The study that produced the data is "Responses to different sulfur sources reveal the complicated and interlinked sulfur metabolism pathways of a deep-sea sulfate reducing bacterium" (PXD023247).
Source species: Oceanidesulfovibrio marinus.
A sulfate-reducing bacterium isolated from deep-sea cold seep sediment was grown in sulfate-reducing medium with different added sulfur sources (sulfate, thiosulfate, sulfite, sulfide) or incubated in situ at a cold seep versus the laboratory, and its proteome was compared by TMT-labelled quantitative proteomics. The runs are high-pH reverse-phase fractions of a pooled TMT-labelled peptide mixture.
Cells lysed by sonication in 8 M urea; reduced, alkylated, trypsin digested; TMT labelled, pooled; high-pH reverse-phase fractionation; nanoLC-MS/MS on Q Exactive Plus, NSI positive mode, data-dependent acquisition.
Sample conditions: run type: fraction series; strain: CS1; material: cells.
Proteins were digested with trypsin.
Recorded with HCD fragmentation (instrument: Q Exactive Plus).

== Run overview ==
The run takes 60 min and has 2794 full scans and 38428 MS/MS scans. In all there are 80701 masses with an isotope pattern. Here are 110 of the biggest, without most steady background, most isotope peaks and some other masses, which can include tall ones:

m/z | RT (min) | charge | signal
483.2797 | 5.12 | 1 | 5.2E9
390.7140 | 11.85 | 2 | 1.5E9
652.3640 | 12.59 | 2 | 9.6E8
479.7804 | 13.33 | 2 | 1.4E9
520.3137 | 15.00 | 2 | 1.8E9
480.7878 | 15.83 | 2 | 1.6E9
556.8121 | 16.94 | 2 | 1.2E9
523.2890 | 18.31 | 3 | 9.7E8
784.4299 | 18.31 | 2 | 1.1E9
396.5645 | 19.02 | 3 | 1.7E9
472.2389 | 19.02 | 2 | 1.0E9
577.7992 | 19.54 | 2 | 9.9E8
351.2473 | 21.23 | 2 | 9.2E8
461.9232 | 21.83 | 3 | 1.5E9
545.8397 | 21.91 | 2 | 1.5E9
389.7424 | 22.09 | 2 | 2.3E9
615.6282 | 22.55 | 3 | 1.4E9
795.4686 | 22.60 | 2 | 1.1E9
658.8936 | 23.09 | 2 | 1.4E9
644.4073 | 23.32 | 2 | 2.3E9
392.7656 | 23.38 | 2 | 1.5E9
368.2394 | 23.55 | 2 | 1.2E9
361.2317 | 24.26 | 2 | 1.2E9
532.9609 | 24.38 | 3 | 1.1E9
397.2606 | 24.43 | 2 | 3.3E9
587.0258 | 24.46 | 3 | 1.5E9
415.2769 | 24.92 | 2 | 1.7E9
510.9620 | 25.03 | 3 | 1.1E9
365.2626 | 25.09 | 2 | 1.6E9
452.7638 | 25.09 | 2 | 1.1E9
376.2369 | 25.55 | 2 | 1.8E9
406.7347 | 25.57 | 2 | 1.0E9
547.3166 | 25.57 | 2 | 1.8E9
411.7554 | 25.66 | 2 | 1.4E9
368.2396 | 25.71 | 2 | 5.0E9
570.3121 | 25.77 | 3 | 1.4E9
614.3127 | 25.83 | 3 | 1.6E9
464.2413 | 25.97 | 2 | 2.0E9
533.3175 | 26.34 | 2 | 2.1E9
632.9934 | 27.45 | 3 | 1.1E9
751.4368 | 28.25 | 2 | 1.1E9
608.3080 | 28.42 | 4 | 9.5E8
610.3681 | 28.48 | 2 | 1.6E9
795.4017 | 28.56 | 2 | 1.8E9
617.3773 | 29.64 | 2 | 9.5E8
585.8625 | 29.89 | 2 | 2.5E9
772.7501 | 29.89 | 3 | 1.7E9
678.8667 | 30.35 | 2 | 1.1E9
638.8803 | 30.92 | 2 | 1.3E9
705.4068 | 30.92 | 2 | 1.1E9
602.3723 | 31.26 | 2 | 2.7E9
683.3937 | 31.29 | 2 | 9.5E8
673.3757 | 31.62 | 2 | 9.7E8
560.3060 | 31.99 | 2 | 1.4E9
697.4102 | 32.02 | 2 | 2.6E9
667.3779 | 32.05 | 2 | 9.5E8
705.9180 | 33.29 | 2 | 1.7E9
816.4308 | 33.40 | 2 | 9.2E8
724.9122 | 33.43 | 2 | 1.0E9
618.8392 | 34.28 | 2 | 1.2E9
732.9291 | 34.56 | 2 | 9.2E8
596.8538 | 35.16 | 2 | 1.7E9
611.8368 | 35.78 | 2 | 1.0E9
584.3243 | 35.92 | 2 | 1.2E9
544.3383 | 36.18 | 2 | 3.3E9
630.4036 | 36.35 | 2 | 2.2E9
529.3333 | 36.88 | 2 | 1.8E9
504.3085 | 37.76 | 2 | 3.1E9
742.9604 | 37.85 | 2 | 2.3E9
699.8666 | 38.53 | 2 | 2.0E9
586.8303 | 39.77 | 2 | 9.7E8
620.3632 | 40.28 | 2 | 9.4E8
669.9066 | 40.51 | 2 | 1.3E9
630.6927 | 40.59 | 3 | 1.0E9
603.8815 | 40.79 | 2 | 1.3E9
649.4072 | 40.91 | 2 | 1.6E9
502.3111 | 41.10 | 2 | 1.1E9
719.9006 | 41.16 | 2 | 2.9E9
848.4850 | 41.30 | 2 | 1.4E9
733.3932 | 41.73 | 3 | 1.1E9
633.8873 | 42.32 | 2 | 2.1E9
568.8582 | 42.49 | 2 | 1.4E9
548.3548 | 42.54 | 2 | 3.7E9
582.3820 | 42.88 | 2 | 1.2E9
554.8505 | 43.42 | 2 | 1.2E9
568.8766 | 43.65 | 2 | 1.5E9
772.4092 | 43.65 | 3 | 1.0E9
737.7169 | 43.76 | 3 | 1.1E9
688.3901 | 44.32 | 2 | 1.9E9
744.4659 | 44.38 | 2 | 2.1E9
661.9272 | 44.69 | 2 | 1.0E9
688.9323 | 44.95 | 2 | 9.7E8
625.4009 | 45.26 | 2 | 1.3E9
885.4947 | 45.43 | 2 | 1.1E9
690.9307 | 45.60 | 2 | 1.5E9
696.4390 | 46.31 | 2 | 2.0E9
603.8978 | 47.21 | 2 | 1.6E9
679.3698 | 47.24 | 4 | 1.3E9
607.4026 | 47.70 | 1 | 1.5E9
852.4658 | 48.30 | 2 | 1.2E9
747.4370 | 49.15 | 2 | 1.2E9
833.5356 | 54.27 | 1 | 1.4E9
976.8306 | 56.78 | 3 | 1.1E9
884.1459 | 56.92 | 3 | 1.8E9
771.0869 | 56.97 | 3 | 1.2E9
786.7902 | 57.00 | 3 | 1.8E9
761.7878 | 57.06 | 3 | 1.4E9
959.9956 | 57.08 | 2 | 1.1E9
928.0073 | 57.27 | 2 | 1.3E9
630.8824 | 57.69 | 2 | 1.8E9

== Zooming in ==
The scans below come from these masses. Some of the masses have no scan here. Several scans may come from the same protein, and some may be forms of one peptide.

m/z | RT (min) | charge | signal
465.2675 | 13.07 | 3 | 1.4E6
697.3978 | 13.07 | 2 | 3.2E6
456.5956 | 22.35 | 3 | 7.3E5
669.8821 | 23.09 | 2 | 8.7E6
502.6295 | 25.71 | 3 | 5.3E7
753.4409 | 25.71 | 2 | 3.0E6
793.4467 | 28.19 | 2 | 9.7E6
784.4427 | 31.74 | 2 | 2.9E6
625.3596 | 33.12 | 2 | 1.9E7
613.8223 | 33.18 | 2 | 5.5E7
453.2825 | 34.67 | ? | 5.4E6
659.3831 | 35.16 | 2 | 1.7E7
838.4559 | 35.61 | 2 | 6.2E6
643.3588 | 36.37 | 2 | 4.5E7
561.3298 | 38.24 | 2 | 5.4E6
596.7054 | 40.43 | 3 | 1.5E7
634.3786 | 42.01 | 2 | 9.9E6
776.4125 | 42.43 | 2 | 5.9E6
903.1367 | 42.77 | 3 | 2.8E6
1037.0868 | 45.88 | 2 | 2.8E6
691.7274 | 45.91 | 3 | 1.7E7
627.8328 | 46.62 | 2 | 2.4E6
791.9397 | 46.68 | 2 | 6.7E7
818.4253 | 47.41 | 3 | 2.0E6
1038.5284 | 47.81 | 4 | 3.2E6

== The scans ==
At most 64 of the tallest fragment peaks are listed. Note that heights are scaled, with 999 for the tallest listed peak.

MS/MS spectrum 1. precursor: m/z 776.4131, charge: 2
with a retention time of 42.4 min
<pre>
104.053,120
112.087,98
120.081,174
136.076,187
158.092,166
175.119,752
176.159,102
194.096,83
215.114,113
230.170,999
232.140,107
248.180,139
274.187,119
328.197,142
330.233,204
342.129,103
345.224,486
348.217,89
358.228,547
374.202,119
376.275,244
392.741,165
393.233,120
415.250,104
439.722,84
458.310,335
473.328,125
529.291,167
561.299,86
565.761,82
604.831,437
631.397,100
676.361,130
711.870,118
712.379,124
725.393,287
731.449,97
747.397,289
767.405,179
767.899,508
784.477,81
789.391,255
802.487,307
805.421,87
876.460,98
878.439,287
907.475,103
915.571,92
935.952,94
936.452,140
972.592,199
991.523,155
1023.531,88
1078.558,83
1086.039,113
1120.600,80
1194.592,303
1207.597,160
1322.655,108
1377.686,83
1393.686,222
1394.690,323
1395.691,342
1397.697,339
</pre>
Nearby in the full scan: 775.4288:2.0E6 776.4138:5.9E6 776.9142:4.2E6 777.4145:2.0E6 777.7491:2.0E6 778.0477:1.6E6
Matches:
  (tmt)-QGNFAMLSELGR (secure)
Protein: Riboflavin biosynthesis protein (DQK91_03185, A0A6M4XED9)
Identified fragments: 230.170 [whole tag], 175.119 [y1], 358.228 [b1], 767.899 [precursor-NH3++], 345.224 [y3], 1194.592 [y11], 747.397 [b5], 878.439 [b6], 330.233 [a1], 767.405 [precursor-H2O++], 120.081 [imm. F], 529.291 [b3], 158.092 [y1-NH3], 1207.597 [b9], 991.523 [b7], 328.197 [y3-NH3], 676.361 [b4], 104.053 [imm. M], 215.114 [y2-NH3], 232.140 [y2], 415.250 [b2], 876.460 [y8], 112.087 [imm. R-NH3], 1023.531 [y9], 805.421 [y7], 561.299 [y5], 1078.558 [b8]

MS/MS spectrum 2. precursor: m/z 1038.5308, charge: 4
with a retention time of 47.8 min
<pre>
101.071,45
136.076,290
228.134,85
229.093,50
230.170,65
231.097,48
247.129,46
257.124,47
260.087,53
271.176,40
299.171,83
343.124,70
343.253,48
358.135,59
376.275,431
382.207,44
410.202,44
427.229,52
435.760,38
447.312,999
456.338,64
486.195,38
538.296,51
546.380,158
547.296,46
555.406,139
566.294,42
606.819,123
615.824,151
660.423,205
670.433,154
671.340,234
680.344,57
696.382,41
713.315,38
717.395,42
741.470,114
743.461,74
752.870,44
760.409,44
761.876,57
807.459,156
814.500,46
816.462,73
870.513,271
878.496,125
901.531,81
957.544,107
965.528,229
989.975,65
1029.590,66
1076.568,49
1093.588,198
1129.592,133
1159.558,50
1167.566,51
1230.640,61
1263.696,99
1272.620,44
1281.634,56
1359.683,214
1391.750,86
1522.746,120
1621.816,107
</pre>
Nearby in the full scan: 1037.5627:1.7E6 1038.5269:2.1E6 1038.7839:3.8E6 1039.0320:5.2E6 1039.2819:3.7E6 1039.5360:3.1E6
Matches:
  (tmt)-LLVDAESGDTEYVNNEQNLNLAQGAGIQSAM(ox)NVAK(tmt) (secure)
Protein: Dinitrogenase iron-molybdenum cofactor biosynthesis protein (DQK91_17270, A0A6P1ZC03)
Identified fragments: 447.312 [y2], 376.275 [y1], 136.076 [imm. Y], 870.513 [b6], 965.528 [y7], 1359.683 [b11], 660.423 [y4], 1093.588 [y8], 546.380 [y3], 807.459 [y5], 670.433 [b4], 555.406 [b3], 1129.592 [b9], 878.496 [y6], 1522.746 [b12], 741.470 [b5], 957.544 [b7], 1621.816 [b13], 1263.696 [y10], 1391.750 [y12], 228.134 [int NL], 299.171 [int NLA], 901.531 [y7-CH4SO], 743.461 [y5-CH4SO], 1029.590 [y8-CH4SO], 230.170 [whole tag], 456.338 [b2], 1230.640 [b10], 358.135 [int NNE], 260.087 [int SGD], 427.229 [int NLAQ], 538.296 [y8-H2O++], 229.093 [int NN], 1076.568 [y8-NH3], 343.253 [b1], 231.097 [int TE], 257.124 [int AQG], 814.500 [y6-CH4SO], 547.296 [y8++], 101.071 [imm. Q], 760.409 [y13++], 696.382 [y12++], 486.195 [int NNEQ]

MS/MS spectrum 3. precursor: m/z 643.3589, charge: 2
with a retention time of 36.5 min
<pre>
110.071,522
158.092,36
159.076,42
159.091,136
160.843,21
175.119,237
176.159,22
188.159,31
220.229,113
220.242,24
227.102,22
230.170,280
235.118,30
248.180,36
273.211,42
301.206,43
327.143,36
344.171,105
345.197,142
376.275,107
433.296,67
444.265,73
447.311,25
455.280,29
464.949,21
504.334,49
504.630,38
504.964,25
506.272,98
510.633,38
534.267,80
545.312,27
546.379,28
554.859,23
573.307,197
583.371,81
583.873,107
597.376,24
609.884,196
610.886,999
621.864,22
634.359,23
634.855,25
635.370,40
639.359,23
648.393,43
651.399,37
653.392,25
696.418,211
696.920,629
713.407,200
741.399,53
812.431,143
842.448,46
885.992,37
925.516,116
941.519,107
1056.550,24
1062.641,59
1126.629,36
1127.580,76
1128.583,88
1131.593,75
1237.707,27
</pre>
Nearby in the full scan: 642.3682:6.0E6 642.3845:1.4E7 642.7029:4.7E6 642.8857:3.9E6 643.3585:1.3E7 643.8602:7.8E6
Matches:
  (tmt)-DVEPAAIWR (secure)
Protein: TatD family deoxyribonuclease (E8L03_17085, A0ABX6NLF5)
Identified fragments: 230.170 [whole tag], 175.119 [y1], 713.407 [y6], 573.307 [b3], 812.431 [b6], 345.197 [b1], 159.091 [imm. W], 925.516 [b7], 941.519 [y8], 344.171 [y2-NH3], 444.265 [b2], 741.399 [b5], 842.448 [y7], 158.092 [y1-NH3], 634.855 [precursor-H2O++ isotope], 634.359 [precursor-H2O++]

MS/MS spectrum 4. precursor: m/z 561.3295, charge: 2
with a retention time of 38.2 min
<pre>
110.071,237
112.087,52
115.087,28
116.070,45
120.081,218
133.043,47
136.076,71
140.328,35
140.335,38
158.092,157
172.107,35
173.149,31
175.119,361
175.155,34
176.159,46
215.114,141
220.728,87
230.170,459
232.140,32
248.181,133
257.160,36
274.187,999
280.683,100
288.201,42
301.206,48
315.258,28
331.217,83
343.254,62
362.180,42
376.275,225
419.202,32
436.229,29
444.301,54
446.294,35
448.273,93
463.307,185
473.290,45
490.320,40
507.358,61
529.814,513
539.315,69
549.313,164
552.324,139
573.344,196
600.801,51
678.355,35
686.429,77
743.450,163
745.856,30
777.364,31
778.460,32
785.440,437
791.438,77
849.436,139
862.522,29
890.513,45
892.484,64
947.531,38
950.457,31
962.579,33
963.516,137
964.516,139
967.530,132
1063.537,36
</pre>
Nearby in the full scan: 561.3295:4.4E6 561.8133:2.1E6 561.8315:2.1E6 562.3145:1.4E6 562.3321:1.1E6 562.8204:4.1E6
Matches:
  (tmt)-TLELGFGR (secure)
Protein: Alpha-D-ribose 1-methylphosphonate 5-triphosphate diphosphatase (E8L03_15965, A0ABX6NI67)
Identified fragments: 230.170 [whole tag], 175.119 [y1], 120.081 [imm. F], 573.344 [b3], 549.313 [y5], 743.450 [b5], 158.092 [y1-NH3], 215.114 [y2-NH3], 552.324 [precursor-H2O++], 331.217 [b1], 791.438 [y7], 686.429 [b4], 444.301 [b2], 112.087 [imm. R-NH3], 890.513 [b6], 362.180 [y3-NH3], 947.531 [b7], 678.355 [y6], 232.140 [y2], 419.202 [y4-NH3], 862.522 [a6], 436.229 [y4]

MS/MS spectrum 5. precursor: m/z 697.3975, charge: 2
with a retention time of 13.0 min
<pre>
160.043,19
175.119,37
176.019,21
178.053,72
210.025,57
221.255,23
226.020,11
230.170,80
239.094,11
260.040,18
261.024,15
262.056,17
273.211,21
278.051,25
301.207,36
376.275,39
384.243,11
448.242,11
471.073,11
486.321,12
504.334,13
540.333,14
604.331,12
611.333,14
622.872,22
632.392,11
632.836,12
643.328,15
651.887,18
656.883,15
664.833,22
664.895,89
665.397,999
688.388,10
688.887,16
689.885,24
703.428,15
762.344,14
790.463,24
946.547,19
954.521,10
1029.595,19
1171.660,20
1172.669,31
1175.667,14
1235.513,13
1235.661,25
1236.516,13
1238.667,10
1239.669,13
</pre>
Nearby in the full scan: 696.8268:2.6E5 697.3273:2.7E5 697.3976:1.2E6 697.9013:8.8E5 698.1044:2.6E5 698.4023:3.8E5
Matches:
  (tmt)-AM(ox)GVSAQQK(tmt) (probable)
Protein: General secretion pathway protein GspE (E8L03_18290, A0ABX6NL46)
Identified fragments: 665.397 [precursor-CH4SO++], 230.170 [whole tag], 376.275 [y1], 301.207 [b1], 790.463 [y5], 273.211 [a1], 946.547 [y7], 688.887 [precursor-NH3++], 703.428 [y4], 540.333 [b4-CH4SO], 504.334 [y2], 486.321 [y2-H2O], 604.331 [b4], 632.392 [y3], 448.242 [b2], 384.243 [b2-CH4SO], 954.521 [b8-CH4SO], 688.388 [precursor-H2O++]

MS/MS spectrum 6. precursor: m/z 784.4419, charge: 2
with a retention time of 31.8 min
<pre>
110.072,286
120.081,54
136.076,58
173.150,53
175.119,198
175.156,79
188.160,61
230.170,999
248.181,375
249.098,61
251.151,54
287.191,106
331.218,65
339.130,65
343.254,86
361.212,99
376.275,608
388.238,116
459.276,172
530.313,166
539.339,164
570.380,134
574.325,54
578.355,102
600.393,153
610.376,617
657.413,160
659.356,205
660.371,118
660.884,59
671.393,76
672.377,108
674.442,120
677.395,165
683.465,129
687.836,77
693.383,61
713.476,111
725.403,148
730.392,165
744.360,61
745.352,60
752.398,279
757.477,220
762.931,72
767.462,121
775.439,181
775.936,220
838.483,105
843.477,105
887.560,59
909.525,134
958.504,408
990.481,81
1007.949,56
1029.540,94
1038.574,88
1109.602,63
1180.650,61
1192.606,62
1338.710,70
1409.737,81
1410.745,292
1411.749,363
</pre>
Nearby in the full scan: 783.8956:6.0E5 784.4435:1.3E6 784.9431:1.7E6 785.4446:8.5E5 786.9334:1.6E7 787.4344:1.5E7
Matches:
  (tmt)-GTAAEALDAYK(tmt) (secure)
Protein: Dinitrogenase iron-molybdenum cofactor biosynthesis protein (DQK91_17270, A0A6P1ZC03)
Identified fragments: 230.170 [whole tag], 610.376 [y3], 376.275 [y1], 958.504 [b8], 775.936 [precursor-H2O++ isotope], 659.356 [b5], 775.439 [precursor-H2O++], 459.276 [b3], 530.313 [b4], 730.392 [b6], 539.339 [y2], 725.403 [y4], 909.525 [y6], 388.238 [b2], 287.191 [b1], 843.477 [b7], 838.483 [y5], 1029.540 [b9], 1038.574 [y7], 1109.602 [y8], 1192.606 [b10], 1180.650 [y9], 136.076 [imm. Y]

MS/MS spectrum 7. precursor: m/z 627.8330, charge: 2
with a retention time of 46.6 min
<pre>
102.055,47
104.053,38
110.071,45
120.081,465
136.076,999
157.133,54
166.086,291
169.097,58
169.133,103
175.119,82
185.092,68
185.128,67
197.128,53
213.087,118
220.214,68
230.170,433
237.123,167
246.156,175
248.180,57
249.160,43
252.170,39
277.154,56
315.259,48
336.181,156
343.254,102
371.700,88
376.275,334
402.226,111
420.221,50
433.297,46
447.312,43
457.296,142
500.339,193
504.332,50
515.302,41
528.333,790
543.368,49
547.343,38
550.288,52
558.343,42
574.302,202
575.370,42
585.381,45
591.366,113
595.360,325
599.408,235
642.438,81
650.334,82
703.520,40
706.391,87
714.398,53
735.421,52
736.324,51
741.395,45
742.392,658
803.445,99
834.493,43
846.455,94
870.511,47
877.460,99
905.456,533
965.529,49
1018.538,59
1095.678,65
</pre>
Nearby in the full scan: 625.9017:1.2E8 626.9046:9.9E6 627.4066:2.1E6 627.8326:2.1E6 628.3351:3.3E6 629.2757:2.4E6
Matches:
  (tmt)-TNEPAYLAF (secure)
Protein: TatD family deoxyribonuclease (E8L03_17085, A0ABX6NLF5)
Identified fragments: 136.076 [imm. Y], 742.392 [b5], 905.456 [b6], 120.081 [imm. F], 230.170 [whole tag], 166.086 [y1], 574.302 [b3], 237.123 [y2], 877.460 [a6], 1018.538 [b7], 714.398 [a5], 102.055 [imm. E]

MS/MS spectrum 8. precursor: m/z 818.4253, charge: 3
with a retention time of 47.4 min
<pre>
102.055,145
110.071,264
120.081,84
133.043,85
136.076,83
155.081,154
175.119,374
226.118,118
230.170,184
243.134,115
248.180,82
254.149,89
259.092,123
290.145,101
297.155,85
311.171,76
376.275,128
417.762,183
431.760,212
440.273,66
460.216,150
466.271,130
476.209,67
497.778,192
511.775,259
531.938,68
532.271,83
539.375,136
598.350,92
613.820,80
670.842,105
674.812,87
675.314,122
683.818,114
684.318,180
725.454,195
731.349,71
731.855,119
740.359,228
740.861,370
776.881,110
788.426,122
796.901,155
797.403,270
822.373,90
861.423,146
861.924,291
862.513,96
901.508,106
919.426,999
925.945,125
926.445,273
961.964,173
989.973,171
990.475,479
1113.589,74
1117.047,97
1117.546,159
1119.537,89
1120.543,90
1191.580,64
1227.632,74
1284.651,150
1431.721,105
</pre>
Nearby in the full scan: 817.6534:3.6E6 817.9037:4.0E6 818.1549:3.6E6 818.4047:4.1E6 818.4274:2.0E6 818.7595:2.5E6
Matches:
  (tmt)-PVLWHC(cam)FGGGPDLGQEIVSR (secure)
Protein: TatD family deoxyribonuclease (E8L03_17085, A0ABX6NLF5)
Identified fragments: 175.119 [y1], 110.071 [imm. H], 511.775 [b6++], 431.760 [b5++], 725.454 [b4], 230.170 [whole tag], 1284.651 [y13], 102.055 [imm. E], 539.375 [b3], 788.426 [y7], 776.881 [b12++], 901.508 [y8], 670.842 [b10++], 1431.721 [y14], 862.513 [b5], 133.043 [imm. C(cam)], 120.081 [imm. F], 613.820 [b8++], 1113.589 [y10], 1227.632 [y12]

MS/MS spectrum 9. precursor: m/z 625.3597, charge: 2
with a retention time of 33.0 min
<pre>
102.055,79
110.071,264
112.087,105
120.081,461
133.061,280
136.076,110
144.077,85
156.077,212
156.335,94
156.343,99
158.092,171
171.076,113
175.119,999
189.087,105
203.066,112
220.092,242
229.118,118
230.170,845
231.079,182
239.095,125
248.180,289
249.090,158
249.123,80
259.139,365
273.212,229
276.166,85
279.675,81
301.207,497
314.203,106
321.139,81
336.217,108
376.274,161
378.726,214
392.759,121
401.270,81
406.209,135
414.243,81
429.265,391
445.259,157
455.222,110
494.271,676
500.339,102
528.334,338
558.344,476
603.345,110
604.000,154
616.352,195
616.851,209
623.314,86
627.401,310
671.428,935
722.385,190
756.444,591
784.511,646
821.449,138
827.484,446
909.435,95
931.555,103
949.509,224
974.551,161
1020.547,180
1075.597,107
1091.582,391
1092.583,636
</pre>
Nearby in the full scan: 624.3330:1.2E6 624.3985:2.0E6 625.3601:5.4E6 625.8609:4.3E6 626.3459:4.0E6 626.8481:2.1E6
Matches:
  (tmt)-AQVVEAFTR (secure)
Protein: Sigma-54-dependent Fis family transcriptional regulator (DQK91_12770, A0A6P1ZFT8)
Identified fragments: 175.119 [y1], 230.170 [whole tag], 494.271 [y4], 756.444 [b5], 301.207 [b1], 120.081 [imm. F], 827.484 [b6], 429.265 [b2], 259.139 [y2-NH3], 528.334 [b3], 627.401 [b4], 273.212 [a1], 949.509 [y8], 616.851 [precursor-H2O++ isotope], 616.352 [precursor-H2O++], 722.385 [y6], 158.092 [y1-NH3], 974.551 [b7], 821.449 [y7], 406.209 [y3-NH3], 229.118 [int VE], 1075.597 [b8], 112.087 [imm. R-NH3], 500.339 [a3], 623.314 [y5], 276.166 [y2], 401.270 [a2], 249.123 [int FT], 102.055 [imm. E]

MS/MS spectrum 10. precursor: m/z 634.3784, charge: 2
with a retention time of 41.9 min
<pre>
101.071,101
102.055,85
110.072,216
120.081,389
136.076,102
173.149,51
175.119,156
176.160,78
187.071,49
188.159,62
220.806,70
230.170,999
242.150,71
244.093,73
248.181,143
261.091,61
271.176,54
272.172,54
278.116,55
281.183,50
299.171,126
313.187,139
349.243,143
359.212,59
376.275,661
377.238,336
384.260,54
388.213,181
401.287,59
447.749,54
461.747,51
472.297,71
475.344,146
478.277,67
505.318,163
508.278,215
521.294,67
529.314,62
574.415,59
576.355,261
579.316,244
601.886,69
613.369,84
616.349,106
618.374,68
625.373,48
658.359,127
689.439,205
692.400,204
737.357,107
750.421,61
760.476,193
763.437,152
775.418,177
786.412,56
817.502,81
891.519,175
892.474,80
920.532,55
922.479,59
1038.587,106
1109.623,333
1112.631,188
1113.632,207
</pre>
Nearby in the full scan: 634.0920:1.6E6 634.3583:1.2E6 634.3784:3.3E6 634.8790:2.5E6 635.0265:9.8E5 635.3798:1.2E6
Matches:
  (tmt)-FMALAEK(tmt) (secure)
Protein: DUF554 domain-containing protein (DQK91_14505, A0A6P1ZDH6)
Identified fragments: 230.170 [whole tag], 376.275 [y1], 120.081 [imm. F], 377.238 [b1], 576.355 [y3], 579.316 [b3], 508.278 [b2], 689.439 [y4], 692.400 [b4], 760.476 [y5], 891.519 [y6], 505.318 [y2], 763.437 [b5], 349.243 [a1], 102.055 [imm. E], 892.474 [b6], 625.373 [precursor-H2O++]

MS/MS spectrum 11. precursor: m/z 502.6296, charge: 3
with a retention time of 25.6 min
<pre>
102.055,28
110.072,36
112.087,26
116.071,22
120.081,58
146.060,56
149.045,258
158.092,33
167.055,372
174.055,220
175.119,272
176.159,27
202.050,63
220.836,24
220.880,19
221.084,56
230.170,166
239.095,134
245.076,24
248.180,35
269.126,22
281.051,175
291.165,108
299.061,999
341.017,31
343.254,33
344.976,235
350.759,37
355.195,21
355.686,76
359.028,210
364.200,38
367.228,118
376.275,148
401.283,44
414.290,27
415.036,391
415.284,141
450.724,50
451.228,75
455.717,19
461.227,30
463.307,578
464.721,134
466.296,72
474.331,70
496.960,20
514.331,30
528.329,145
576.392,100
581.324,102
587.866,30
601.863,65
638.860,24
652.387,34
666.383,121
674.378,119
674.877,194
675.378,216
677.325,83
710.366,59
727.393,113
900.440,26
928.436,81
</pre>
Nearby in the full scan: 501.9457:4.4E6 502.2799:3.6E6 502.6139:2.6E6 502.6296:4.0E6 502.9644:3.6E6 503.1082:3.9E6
Matches:
  (tmt)-LK(tmt)EPEFER (probable)
Protein: Multidrug effflux MFS transporter (E8L03_01735, A0ABX6NAV5)
Identified fragments: 175.119 [y1], 230.170 [whole tag], 528.329 [b5++], 415.284 [b3++], 666.383 [b7++], 677.325 [y5], 451.228 [y3], 601.863 [b6++], 120.081 [imm. F], 350.759 [b2++], 158.092 [y1-NH3], 343.254 [b1], 102.055 [imm. E], 112.087 [imm. R-NH3]

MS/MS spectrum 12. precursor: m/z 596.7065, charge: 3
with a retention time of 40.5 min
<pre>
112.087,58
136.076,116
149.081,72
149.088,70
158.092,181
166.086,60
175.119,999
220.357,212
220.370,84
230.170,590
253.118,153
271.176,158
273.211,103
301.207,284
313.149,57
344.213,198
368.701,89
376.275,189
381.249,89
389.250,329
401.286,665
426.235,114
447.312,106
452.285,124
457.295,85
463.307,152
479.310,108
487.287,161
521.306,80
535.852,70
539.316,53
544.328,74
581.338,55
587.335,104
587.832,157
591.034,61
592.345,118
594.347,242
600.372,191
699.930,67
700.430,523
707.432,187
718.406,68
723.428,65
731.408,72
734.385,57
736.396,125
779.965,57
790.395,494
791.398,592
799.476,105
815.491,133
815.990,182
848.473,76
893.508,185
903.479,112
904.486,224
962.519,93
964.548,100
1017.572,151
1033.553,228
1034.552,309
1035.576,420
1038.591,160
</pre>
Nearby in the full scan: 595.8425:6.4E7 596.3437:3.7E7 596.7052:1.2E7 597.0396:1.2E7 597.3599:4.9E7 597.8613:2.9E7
Matches:
  (tmt)-LK(tmt)QEITLDLTR (probable)
Protein: Riboflavin biosynthesis protein (DQK91_03185, A0A6M4XED9)
Identified fragments: 175.119 [y1], 230.170 [whole tag], 700.430 [b8++], 389.250 [y3], 158.092 [y1-NH3], 479.310 [b4++], 535.852 [b5++], 718.406 [y6], 723.428 [y10++], 591.034 [precursor-NH3+++], 112.087 [imm. R-NH3]
Probable co-eluting peptide: (tmt)-NLSMDILR/2 at m/z 595.84, with 401.286 [y3], 457.295 [b2], 544.328 [b3], 734.385 [y6], 790.395 [b5], 903.479 [b6]

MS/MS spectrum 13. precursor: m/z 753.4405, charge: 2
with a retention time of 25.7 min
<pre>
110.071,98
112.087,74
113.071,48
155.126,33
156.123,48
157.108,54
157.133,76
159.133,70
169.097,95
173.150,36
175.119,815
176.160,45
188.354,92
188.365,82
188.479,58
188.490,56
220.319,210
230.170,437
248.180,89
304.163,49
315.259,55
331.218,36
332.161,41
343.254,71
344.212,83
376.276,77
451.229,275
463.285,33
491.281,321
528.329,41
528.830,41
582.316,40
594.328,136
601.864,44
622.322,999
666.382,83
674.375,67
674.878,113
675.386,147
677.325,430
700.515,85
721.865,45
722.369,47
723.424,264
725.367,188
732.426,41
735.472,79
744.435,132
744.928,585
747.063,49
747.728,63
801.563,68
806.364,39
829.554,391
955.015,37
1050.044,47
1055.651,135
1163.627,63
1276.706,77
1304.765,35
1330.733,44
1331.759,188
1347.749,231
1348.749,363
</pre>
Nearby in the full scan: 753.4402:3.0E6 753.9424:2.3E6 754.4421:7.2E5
Same neutral mass as scan 11, at another charge and at about the same time. Recurring here: that scan's b1, b5++, b6++, b7++, y1, y3 and y5.
Matches:
  (tmt)-LK(tmt)EPEFER (secure)
Protein: Multidrug effflux MFS transporter (E8L03_01735, A0ABX6NAV5)
Identified fragments: 175.119 [y1], 744.928 [precursor-NH3++], 230.170 [whole tag], 677.325 [y5], 829.554 [b3], 451.229 [y3], 1331.759 [b7], 1055.651 [b5], 744.435 [precursor-H2O++], 700.515 [b2], 666.382 [b7++], 112.087 [imm. R-NH3], 343.254 [b1], 801.563 [a3], 1163.627 [y7], 315.259 [a1], 157.108 [y1-H2O], 304.163 [y2], 601.864 [b6++], 528.830 [b5++ isotope], 528.329 [b5++], 582.316 [y7++], 806.364 [y6]

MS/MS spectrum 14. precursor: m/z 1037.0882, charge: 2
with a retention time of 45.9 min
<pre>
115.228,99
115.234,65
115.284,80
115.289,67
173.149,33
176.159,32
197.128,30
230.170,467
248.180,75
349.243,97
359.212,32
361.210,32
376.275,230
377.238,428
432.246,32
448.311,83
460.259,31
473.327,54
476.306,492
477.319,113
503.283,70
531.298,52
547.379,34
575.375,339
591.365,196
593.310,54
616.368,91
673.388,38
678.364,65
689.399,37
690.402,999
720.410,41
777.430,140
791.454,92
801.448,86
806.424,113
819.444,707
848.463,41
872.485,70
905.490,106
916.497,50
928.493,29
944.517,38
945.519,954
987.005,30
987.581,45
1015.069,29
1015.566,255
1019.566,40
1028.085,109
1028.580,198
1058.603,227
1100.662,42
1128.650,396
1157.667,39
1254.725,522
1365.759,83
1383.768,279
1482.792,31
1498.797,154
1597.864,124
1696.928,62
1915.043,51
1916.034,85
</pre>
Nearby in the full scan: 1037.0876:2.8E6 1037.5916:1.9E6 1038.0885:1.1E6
Matches:
  (tmt)-FVVDEPVLPAGENTK(tmt) (secure)
Protein: DUF342 domain-containing protein (DQK91_02100, A0A6P1ZN70)
Identified fragments: 690.402 [b4], 945.519 [y7], 819.444 [b5], 1254.725 [y10], 476.306 [b2], 230.170 [whole tag], 377.238 [b1], 1128.650 [b8], 575.375 [b3], 1383.768 [y11], 1015.566 [b7], 376.275 [y1], 1058.603 [y8], 1028.580 [precursor-NH3++], 591.365 [y3], 1498.797 [y12], 777.430 [y5], 1597.864 [y13], 477.319 [y2], 1028.085 [precursor-H2O++], 349.243 [a1], 791.454 [a5], 448.311 [a2], 1365.759 [y11-H2O], 1696.928 [y14], 916.497 [b6], 1100.662 [a8], 720.410 [y4], 848.463 [y6], 1157.667 [y9], 547.379 [a3], 1482.792 [b12], 197.128 [int PV], 928.493 [y7-NH3]

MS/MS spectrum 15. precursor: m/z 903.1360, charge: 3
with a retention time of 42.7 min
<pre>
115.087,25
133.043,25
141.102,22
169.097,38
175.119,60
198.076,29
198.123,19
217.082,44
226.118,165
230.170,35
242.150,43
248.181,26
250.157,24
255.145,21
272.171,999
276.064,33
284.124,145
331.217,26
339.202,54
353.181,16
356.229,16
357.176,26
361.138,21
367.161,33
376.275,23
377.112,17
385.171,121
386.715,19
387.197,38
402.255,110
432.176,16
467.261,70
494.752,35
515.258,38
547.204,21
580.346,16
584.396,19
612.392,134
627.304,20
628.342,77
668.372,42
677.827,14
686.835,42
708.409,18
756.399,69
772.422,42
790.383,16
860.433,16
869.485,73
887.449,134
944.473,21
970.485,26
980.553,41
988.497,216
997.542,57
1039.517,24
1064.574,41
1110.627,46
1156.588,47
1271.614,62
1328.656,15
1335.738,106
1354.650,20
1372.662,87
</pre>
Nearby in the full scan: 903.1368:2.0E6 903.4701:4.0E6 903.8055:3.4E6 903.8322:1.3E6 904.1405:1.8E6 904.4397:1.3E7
Matches:
  (tmt)-TAPIC(cam)DTPADTPQLQLQLQDPR (secure)
Protein: DNA mismatch repair protein MutS (E8L03_06125, A0ABX6NDX3)
Identified fragments: 272.171 [y2], 988.497 [b7], 226.118 [int PQ], 284.124 [int PAD], 887.449 [b6], 612.392 [b4], 385.171 [int DTPA], 402.255 [b2], 1335.738 [y11], 1372.662 [b11], 628.342 [y5], 869.485 [y7], 467.261 [int PQLQ], 756.399 [y6], 1271.614 [b10], 175.119 [y1], 997.542 [y8], 339.202 [int PQL], 1156.588 [b9], 1110.627 [y9], 217.082 [int DT], 242.150 [int QL], 668.372 [y11++], 772.422 [b5], 169.097 [int AP], 515.258 [y4], 387.197 [y3], 230.170 [whole tag], 276.064 [int C(cam)D], 357.176 [int LQD], 970.485 [b7-H2O], 331.217 [b1], 133.043 [imm. C(cam)], 141.102 [int AP-CO], 255.145 [y2-NH3], 1354.650 [b11-H2O], 198.123 [int PQ-CO], 584.396 [a4], 377.112 [int C(cam)DT], 580.346 [int PQLQL]

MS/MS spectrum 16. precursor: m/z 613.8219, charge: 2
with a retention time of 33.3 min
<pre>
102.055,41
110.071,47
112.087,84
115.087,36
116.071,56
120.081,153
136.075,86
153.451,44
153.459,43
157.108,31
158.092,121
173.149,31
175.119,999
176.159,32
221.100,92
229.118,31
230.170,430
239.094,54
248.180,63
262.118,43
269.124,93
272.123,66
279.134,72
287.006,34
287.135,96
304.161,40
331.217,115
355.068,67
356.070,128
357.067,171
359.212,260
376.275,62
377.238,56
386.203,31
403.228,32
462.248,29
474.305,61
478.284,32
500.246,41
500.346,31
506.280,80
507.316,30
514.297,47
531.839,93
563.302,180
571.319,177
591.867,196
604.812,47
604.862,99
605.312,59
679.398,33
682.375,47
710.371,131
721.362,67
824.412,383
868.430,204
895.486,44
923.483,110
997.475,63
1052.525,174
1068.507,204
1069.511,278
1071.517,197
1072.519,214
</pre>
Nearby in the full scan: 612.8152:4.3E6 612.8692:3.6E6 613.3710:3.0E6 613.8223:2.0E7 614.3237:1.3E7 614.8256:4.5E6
Matches:
  (tmt)-EFGFNVER (secure)
Protein: Riboflavin biosynthesis protein (DQK91_03185, A0A6M4XED9)
Identified fragments: 175.119 [y1], 230.170 [whole tag], 824.412 [b5], 359.212 [b1], 868.430 [y7], 563.302 [b3], 1052.525 [b7], 120.081 [imm. F], 710.371 [b4], 158.092 [y1-NH3], 331.217 [a1], 923.483 [b6], 287.135 [y2-NH3], 112.087 [imm. R-NH3], 506.280 [b2], 721.362 [y6], 605.312 [precursor-NH3++], 604.812 [precursor-H2O++], 682.375 [a4], 895.486 [a6], 262.118 [int FN], 500.246 [y4-NH3], 102.055 [imm. E], 304.161 [y2], 478.284 [a2], 403.228 [y3], 386.203 [y3-NH3], 229.118 [int VE], 157.108 [y1-H2O]

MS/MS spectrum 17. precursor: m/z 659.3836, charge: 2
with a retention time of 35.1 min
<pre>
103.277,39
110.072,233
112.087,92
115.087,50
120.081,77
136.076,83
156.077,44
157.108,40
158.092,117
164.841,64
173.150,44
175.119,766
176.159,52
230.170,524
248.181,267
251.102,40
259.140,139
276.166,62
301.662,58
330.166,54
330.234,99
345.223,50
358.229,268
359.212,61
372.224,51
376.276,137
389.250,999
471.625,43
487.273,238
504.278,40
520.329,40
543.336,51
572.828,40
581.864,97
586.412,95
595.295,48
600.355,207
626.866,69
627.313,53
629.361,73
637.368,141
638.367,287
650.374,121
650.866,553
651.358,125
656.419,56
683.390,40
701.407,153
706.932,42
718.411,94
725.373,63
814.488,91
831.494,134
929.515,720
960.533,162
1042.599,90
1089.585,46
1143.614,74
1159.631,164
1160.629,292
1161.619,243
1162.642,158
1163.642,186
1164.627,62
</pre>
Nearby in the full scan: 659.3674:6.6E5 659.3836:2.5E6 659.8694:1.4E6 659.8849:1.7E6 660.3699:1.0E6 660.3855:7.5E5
Compared with scan 12, this peptide measures about 470.35 Da lighter. Recurring here: that scan's y1, y3 and y6.
Matches:
  (tmt)-QEITLDLTR (secure)
Protein: Riboflavin biosynthesis protein (DQK91_03185, A0A6M4XED9)
Identified fragments: 389.250 [y3], 175.119 [y1], 929.515 [b6], 650.866 [precursor-NH3++], 230.170 [whole tag], 358.229 [b1], 487.273 [b2], 600.355 [b3], 960.533 [y8], 701.407 [b4], 259.140 [y2-NH3], 831.494 [y7], 650.374 [precursor-H2O++], 158.092 [y1-NH3], 330.234 [a1], 718.411 [y6], 112.087 [imm. R-NH3], 814.488 [b5], 1042.599 [b7], 276.166 [y2], 330.166 [int TLD], 372.224 [y3-NH3], 504.278 [y4], 683.390 [b4-H2O], 157.108 [y1-H2O]

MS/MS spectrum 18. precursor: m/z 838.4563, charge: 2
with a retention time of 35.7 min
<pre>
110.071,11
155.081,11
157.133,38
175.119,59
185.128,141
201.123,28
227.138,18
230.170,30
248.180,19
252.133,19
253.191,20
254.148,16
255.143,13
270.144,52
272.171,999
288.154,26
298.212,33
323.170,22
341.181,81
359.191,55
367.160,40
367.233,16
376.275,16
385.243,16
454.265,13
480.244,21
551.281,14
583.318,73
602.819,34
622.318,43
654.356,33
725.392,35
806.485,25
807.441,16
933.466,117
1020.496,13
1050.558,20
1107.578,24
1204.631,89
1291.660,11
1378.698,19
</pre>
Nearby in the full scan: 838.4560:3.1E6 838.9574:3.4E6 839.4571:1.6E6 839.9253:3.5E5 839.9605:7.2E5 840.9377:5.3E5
Matches:
  IAISSPGPDLAAPVDPR (secure)
Protein: Dinitrogenase iron-molybdenum cofactor biosynthesis protein (DQK91_17270, A0A6P1ZC03)
Identified fragments: 272.171 [y2], 185.128 [b2], 1204.631 [y12], 583.318 [y5], 175.119 [y1], 359.191 [int AISS], 270.144 [int ISS-H2O], 367.160 [int PGPD], 157.133 [a2], 725.392 [y7], 602.819 [y12++], 298.212 [b3], 654.356 [y6], 201.123 [int IS], 288.154 [int ISS], 1107.578 [y11], 480.244 [int PGPDL], 1050.558 [y10], 252.133 [int PGP], 1378.698 [y14], 385.243 [b4], 367.233 [b4-H2O], 551.281 [int PGPDLA], 454.265 [b5-H2O], 255.143 [y2-NH3], 1291.660 [y13], 155.081 [int PG]

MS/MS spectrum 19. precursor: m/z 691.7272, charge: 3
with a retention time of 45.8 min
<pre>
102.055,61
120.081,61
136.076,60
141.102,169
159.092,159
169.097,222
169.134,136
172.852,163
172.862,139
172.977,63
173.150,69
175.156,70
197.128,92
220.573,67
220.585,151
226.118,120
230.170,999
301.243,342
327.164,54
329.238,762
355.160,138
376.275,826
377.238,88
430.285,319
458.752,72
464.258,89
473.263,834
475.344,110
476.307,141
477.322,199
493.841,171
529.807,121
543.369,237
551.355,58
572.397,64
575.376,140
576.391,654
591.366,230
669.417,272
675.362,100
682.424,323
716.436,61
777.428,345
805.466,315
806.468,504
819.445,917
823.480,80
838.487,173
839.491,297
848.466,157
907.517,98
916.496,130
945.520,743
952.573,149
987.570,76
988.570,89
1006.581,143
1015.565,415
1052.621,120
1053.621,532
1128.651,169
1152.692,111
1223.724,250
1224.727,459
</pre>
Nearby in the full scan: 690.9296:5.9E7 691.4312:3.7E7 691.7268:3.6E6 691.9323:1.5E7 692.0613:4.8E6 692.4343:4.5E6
The same neutral mass as scan 14, in a different charge state and at about the same time. The peaks in common include scan 14's b7, b8, y1, y2, y3, y5, y6 and y7.
Matches:
  (tmt)-FVVDEPVLPAGENTK(tmt) (secure)
Protein: DUF342 domain-containing protein (DQK91_02100, A0A6P1ZN70)
Identified fragments: 230.170 [whole tag], 819.445 [b5], 473.263 [y7++], 376.275 [y1], 945.520 [y7], 1015.565 [b7], 777.428 [y5], 591.366 [y3], 477.322 [y2], 1128.651 [b8], 848.466 [y6], 476.307 [b2], 575.376 [b3], 355.160 [int PAGE], 916.496 [b6], 529.807 [y8++], 226.118 [int PAG], 988.570 [a7 isotope], 464.258 [y7-H2O++], 377.238 [b1], 987.570 [a7], 102.055 [imm. E], 120.081 [imm. F]

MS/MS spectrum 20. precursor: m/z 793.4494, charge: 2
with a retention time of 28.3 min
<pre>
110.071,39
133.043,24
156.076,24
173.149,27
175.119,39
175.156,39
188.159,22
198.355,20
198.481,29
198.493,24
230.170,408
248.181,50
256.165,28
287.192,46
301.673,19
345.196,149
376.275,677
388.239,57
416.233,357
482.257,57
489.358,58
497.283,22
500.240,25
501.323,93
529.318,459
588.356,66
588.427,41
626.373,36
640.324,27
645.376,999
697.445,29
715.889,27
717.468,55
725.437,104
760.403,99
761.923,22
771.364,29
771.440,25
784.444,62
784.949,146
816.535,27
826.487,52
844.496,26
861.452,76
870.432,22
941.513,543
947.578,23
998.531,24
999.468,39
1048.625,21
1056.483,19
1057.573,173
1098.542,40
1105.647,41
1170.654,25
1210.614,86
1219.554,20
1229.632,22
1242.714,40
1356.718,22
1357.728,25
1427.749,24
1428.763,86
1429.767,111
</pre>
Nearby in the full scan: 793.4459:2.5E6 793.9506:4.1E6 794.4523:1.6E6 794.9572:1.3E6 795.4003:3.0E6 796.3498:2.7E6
Matches:
  (tmt)-GELPVTN(deam)GPDK(tmt) (secure)
Protein: Dinitrogenase iron-molybdenum cofactor biosynthesis protein (DQK91_17270, A0A6P1ZC03)
Identified fragments: 645.376 [y4], 376.275 [y1], 941.513 [b7], 529.318 [b3], 230.170 [whole tag], 416.233 [b2], 1057.573 [y8], 725.437 [b5], 760.403 [y5], 501.323 [a3], 1210.614 [b10], 861.452 [y6], 588.356 [y3], 784.444 [precursor-H2O++], 388.239 [a2], 826.487 [b6], 287.192 [b1], 626.373 [b4], 697.445 [a5], 1170.654 [y9], 998.531 [b8]

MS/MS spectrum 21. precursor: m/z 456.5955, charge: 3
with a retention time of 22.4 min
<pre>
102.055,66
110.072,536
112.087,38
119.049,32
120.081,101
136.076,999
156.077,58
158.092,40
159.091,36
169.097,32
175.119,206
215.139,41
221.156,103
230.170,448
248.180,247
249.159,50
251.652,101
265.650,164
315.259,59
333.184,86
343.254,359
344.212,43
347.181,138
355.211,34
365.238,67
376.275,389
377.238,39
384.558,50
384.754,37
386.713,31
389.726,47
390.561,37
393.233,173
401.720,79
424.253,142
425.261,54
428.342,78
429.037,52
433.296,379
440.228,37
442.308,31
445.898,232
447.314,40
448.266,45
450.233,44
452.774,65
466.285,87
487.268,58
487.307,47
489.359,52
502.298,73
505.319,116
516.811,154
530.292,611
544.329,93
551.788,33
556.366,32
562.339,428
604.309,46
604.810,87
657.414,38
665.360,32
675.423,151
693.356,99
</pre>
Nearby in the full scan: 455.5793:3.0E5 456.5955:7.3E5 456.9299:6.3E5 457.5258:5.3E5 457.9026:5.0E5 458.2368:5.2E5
Matches:
  (tmt)-YHYLEGK(tmt) (secure)
Protein: DNA mismatch repair protein MutS (E8L03_06125, A0ABX6NDX3)
Identified fragments: 136.076 [imm. Y], 530.292 [b2], 110.072 [imm. H], 230.170 [whole tag], 562.339 [y3], 376.275 [y1], 433.296 [y2], 393.233 [b1], 265.650 [b2++], 675.423 [y4], 347.181 [b3++], 693.356 [b3], 544.329 [y3-H2O], 502.298 [a2], 365.238 [a1], 102.055 [imm. E], 657.414 [y4-H2O], 665.360 [a3]

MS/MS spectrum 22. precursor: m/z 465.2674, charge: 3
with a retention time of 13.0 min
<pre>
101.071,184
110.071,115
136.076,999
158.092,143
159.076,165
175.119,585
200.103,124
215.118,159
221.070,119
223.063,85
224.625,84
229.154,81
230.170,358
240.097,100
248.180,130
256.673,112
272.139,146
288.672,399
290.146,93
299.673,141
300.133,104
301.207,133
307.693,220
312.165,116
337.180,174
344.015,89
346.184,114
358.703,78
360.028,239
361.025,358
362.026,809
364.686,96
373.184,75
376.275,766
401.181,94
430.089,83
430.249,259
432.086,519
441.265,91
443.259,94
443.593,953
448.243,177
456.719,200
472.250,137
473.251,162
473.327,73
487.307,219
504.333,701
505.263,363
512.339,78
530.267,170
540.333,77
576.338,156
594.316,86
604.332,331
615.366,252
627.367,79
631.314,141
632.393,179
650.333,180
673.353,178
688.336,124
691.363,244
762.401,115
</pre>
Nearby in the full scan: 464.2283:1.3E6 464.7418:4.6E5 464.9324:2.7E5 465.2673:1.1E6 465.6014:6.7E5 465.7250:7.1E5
The same neutral mass as scan 5, at another charge and at about the same time. The peaks in common include that scan's b1, b2, b4, y1, y2 and y3.
Matches:
  (tmt)-AM(ox)GVSAQQK(tmt) (secure)
Protein: General secretion pathway protein GspE (E8L03_18290, A0ABX6NL46)
Identified fragments: 376.275 [y1], 504.333 [y2], 505.263 [b3], 230.170 [whole tag], 604.332 [b4], 615.366 [y3-NH3], 691.363 [b5], 487.307 [y2-NH3], 101.071 [imm. Q], 632.393 [y3], 673.353 [b5-H2O], 448.243 [b2], 576.338 [a4], 301.207 [b1], 762.401 [b6], 441.265 [b3-CH4SO], 627.367 [b5-CH4SO], 540.333 [b4-CH4SO]

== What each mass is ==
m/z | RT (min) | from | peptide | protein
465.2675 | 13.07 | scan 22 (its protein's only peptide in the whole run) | (tmt)-AM(ox)GVSAQQK(tmt) | General secretion pathway protein GspE (A0ABX6NL46) (rests on one peptide)
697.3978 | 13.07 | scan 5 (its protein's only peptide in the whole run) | (tmt)-AM(ox)GVSAQQK(tmt) | General secretion pathway protein GspE (A0ABX6NL46) (rests on one peptide)
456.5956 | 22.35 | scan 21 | (tmt)-YHYLEGK(tmt) | DNA mismatch repair protein MutS (A0ABX6NDX3)
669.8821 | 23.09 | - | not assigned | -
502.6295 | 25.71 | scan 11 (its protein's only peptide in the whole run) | (tmt)-LK(tmt)EPEFER | Multidrug effflux MFS transporter (A0ABX6NAV5) (rests on one peptide)
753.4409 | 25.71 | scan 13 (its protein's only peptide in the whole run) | (tmt)-LK(tmt)EPEFER | Multidrug effflux MFS transporter (A0ABX6NAV5) (rests on one peptide)
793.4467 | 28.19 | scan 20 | (tmt)-GELPVTN(deam)GPDK(tmt) | Dinitrogenase iron-molybdenum cofactor biosynthesis protein (A0A6P1ZC03)
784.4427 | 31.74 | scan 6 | (tmt)-GTAAEALDAYK(tmt) | Dinitrogenase iron-molybdenum cofactor biosynthesis protein (A0A6P1ZC03)
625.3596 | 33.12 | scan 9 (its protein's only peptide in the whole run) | (tmt)-AQVVEAFTR | Sigma-54-dependent Fis family transcriptional regulator (A0A6P1ZFT8) (rests on one peptide)
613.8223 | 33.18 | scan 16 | (tmt)-EFGFNVER | Riboflavin biosynthesis protein (A0A6M4XED9)
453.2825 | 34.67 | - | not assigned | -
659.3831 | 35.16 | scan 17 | (tmt)-QEITLDLTR | Riboflavin biosynthesis protein (A0A6M4XED9)
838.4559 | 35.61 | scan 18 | IAISSPGPDLAAPVDPR | Dinitrogenase iron-molybdenum cofactor biosynthesis protein (A0A6P1ZC03)
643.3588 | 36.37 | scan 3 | (tmt)-DVEPAAIWR | TatD family deoxyribonuclease (A0ABX6NLF5)
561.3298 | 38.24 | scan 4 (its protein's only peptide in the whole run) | (tmt)-TLELGFGR | Alpha-D-ribose 1-methylphosphonate 5-triphosphate diphosphatase (A0ABX6NI67) (rests on one peptide)
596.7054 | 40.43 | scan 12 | (tmt)-LK(tmt)QEITLDLTR | Riboflavin biosynthesis protein (A0A6M4XED9)
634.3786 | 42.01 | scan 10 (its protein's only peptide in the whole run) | (tmt)-FMALAEK(tmt) | DUF554 domain-containing protein (A0A6P1ZDH6) (rests on one peptide)
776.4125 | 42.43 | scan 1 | (tmt)-QGNFAMLSELGR | Riboflavin biosynthesis protein (A0A6M4XED9)
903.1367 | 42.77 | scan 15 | (tmt)-TAPIC(cam)DTPADTPQLQLQLQDPR | DNA mismatch repair protein MutS (A0ABX6NDX3)
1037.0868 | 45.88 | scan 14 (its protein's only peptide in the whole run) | (tmt)-FVVDEPVLPAGENTK(tmt) | DUF342 domain-containing protein (A0A6P1ZN70) (rests on one peptide)
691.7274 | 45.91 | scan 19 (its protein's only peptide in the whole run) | (tmt)-FVVDEPVLPAGENTK(tmt) | DUF342 domain-containing protein (A0A6P1ZN70) (rests on one peptide)
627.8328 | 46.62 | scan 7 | (tmt)-TNEPAYLAF | TatD family deoxyribonuclease (A0ABX6NLF5)
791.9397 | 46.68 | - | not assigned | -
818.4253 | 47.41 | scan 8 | (tmt)-PVLWHC(cam)FGGGPDLGQEIVSR | TatD family deoxyribonuclease (A0ABX6NLF5)
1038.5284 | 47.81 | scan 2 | (tmt)-LLVDAESGDTEYVNNEQNLNLAQGAGIQSAM(ox)NVAK(tmt) | Dinitrogenase iron-molybdenum cofactor biosynthesis protein (A0A6P1ZC03)

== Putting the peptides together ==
- Scans 1, 12, 16 and 17: 4 peptides of Riboflavin biosynthesis protein (DQK91_03185, A0A6M4XED9). These scans cover residues 6-16 and 134-153 of its 313 residues.
- Scans 2, 6, 18 and 20: 4 peptides of Dinitrogenase iron-molybdenum cofactor biosynthesis protein (DQK91_17270, A0A6P1ZC03). These scans cover residues 3-19, 27-61, 93-103 and 105-115 of its 119 residues.
- Scans 3, 7 and 8: 3 peptides of TatD family deoxyribonuclease (E8L03_17085, A0ABX6NLF5). These scans cover residues 170-189, 237-245 and 255-263 of its 281 residues.
- Scans 15 and 21: 2 peptides of DNA mismatch repair protein MutS (E8L03_06125, A0ABX6NDX3). These scans cover residues 68-89 and 164-170 of its 250 residues.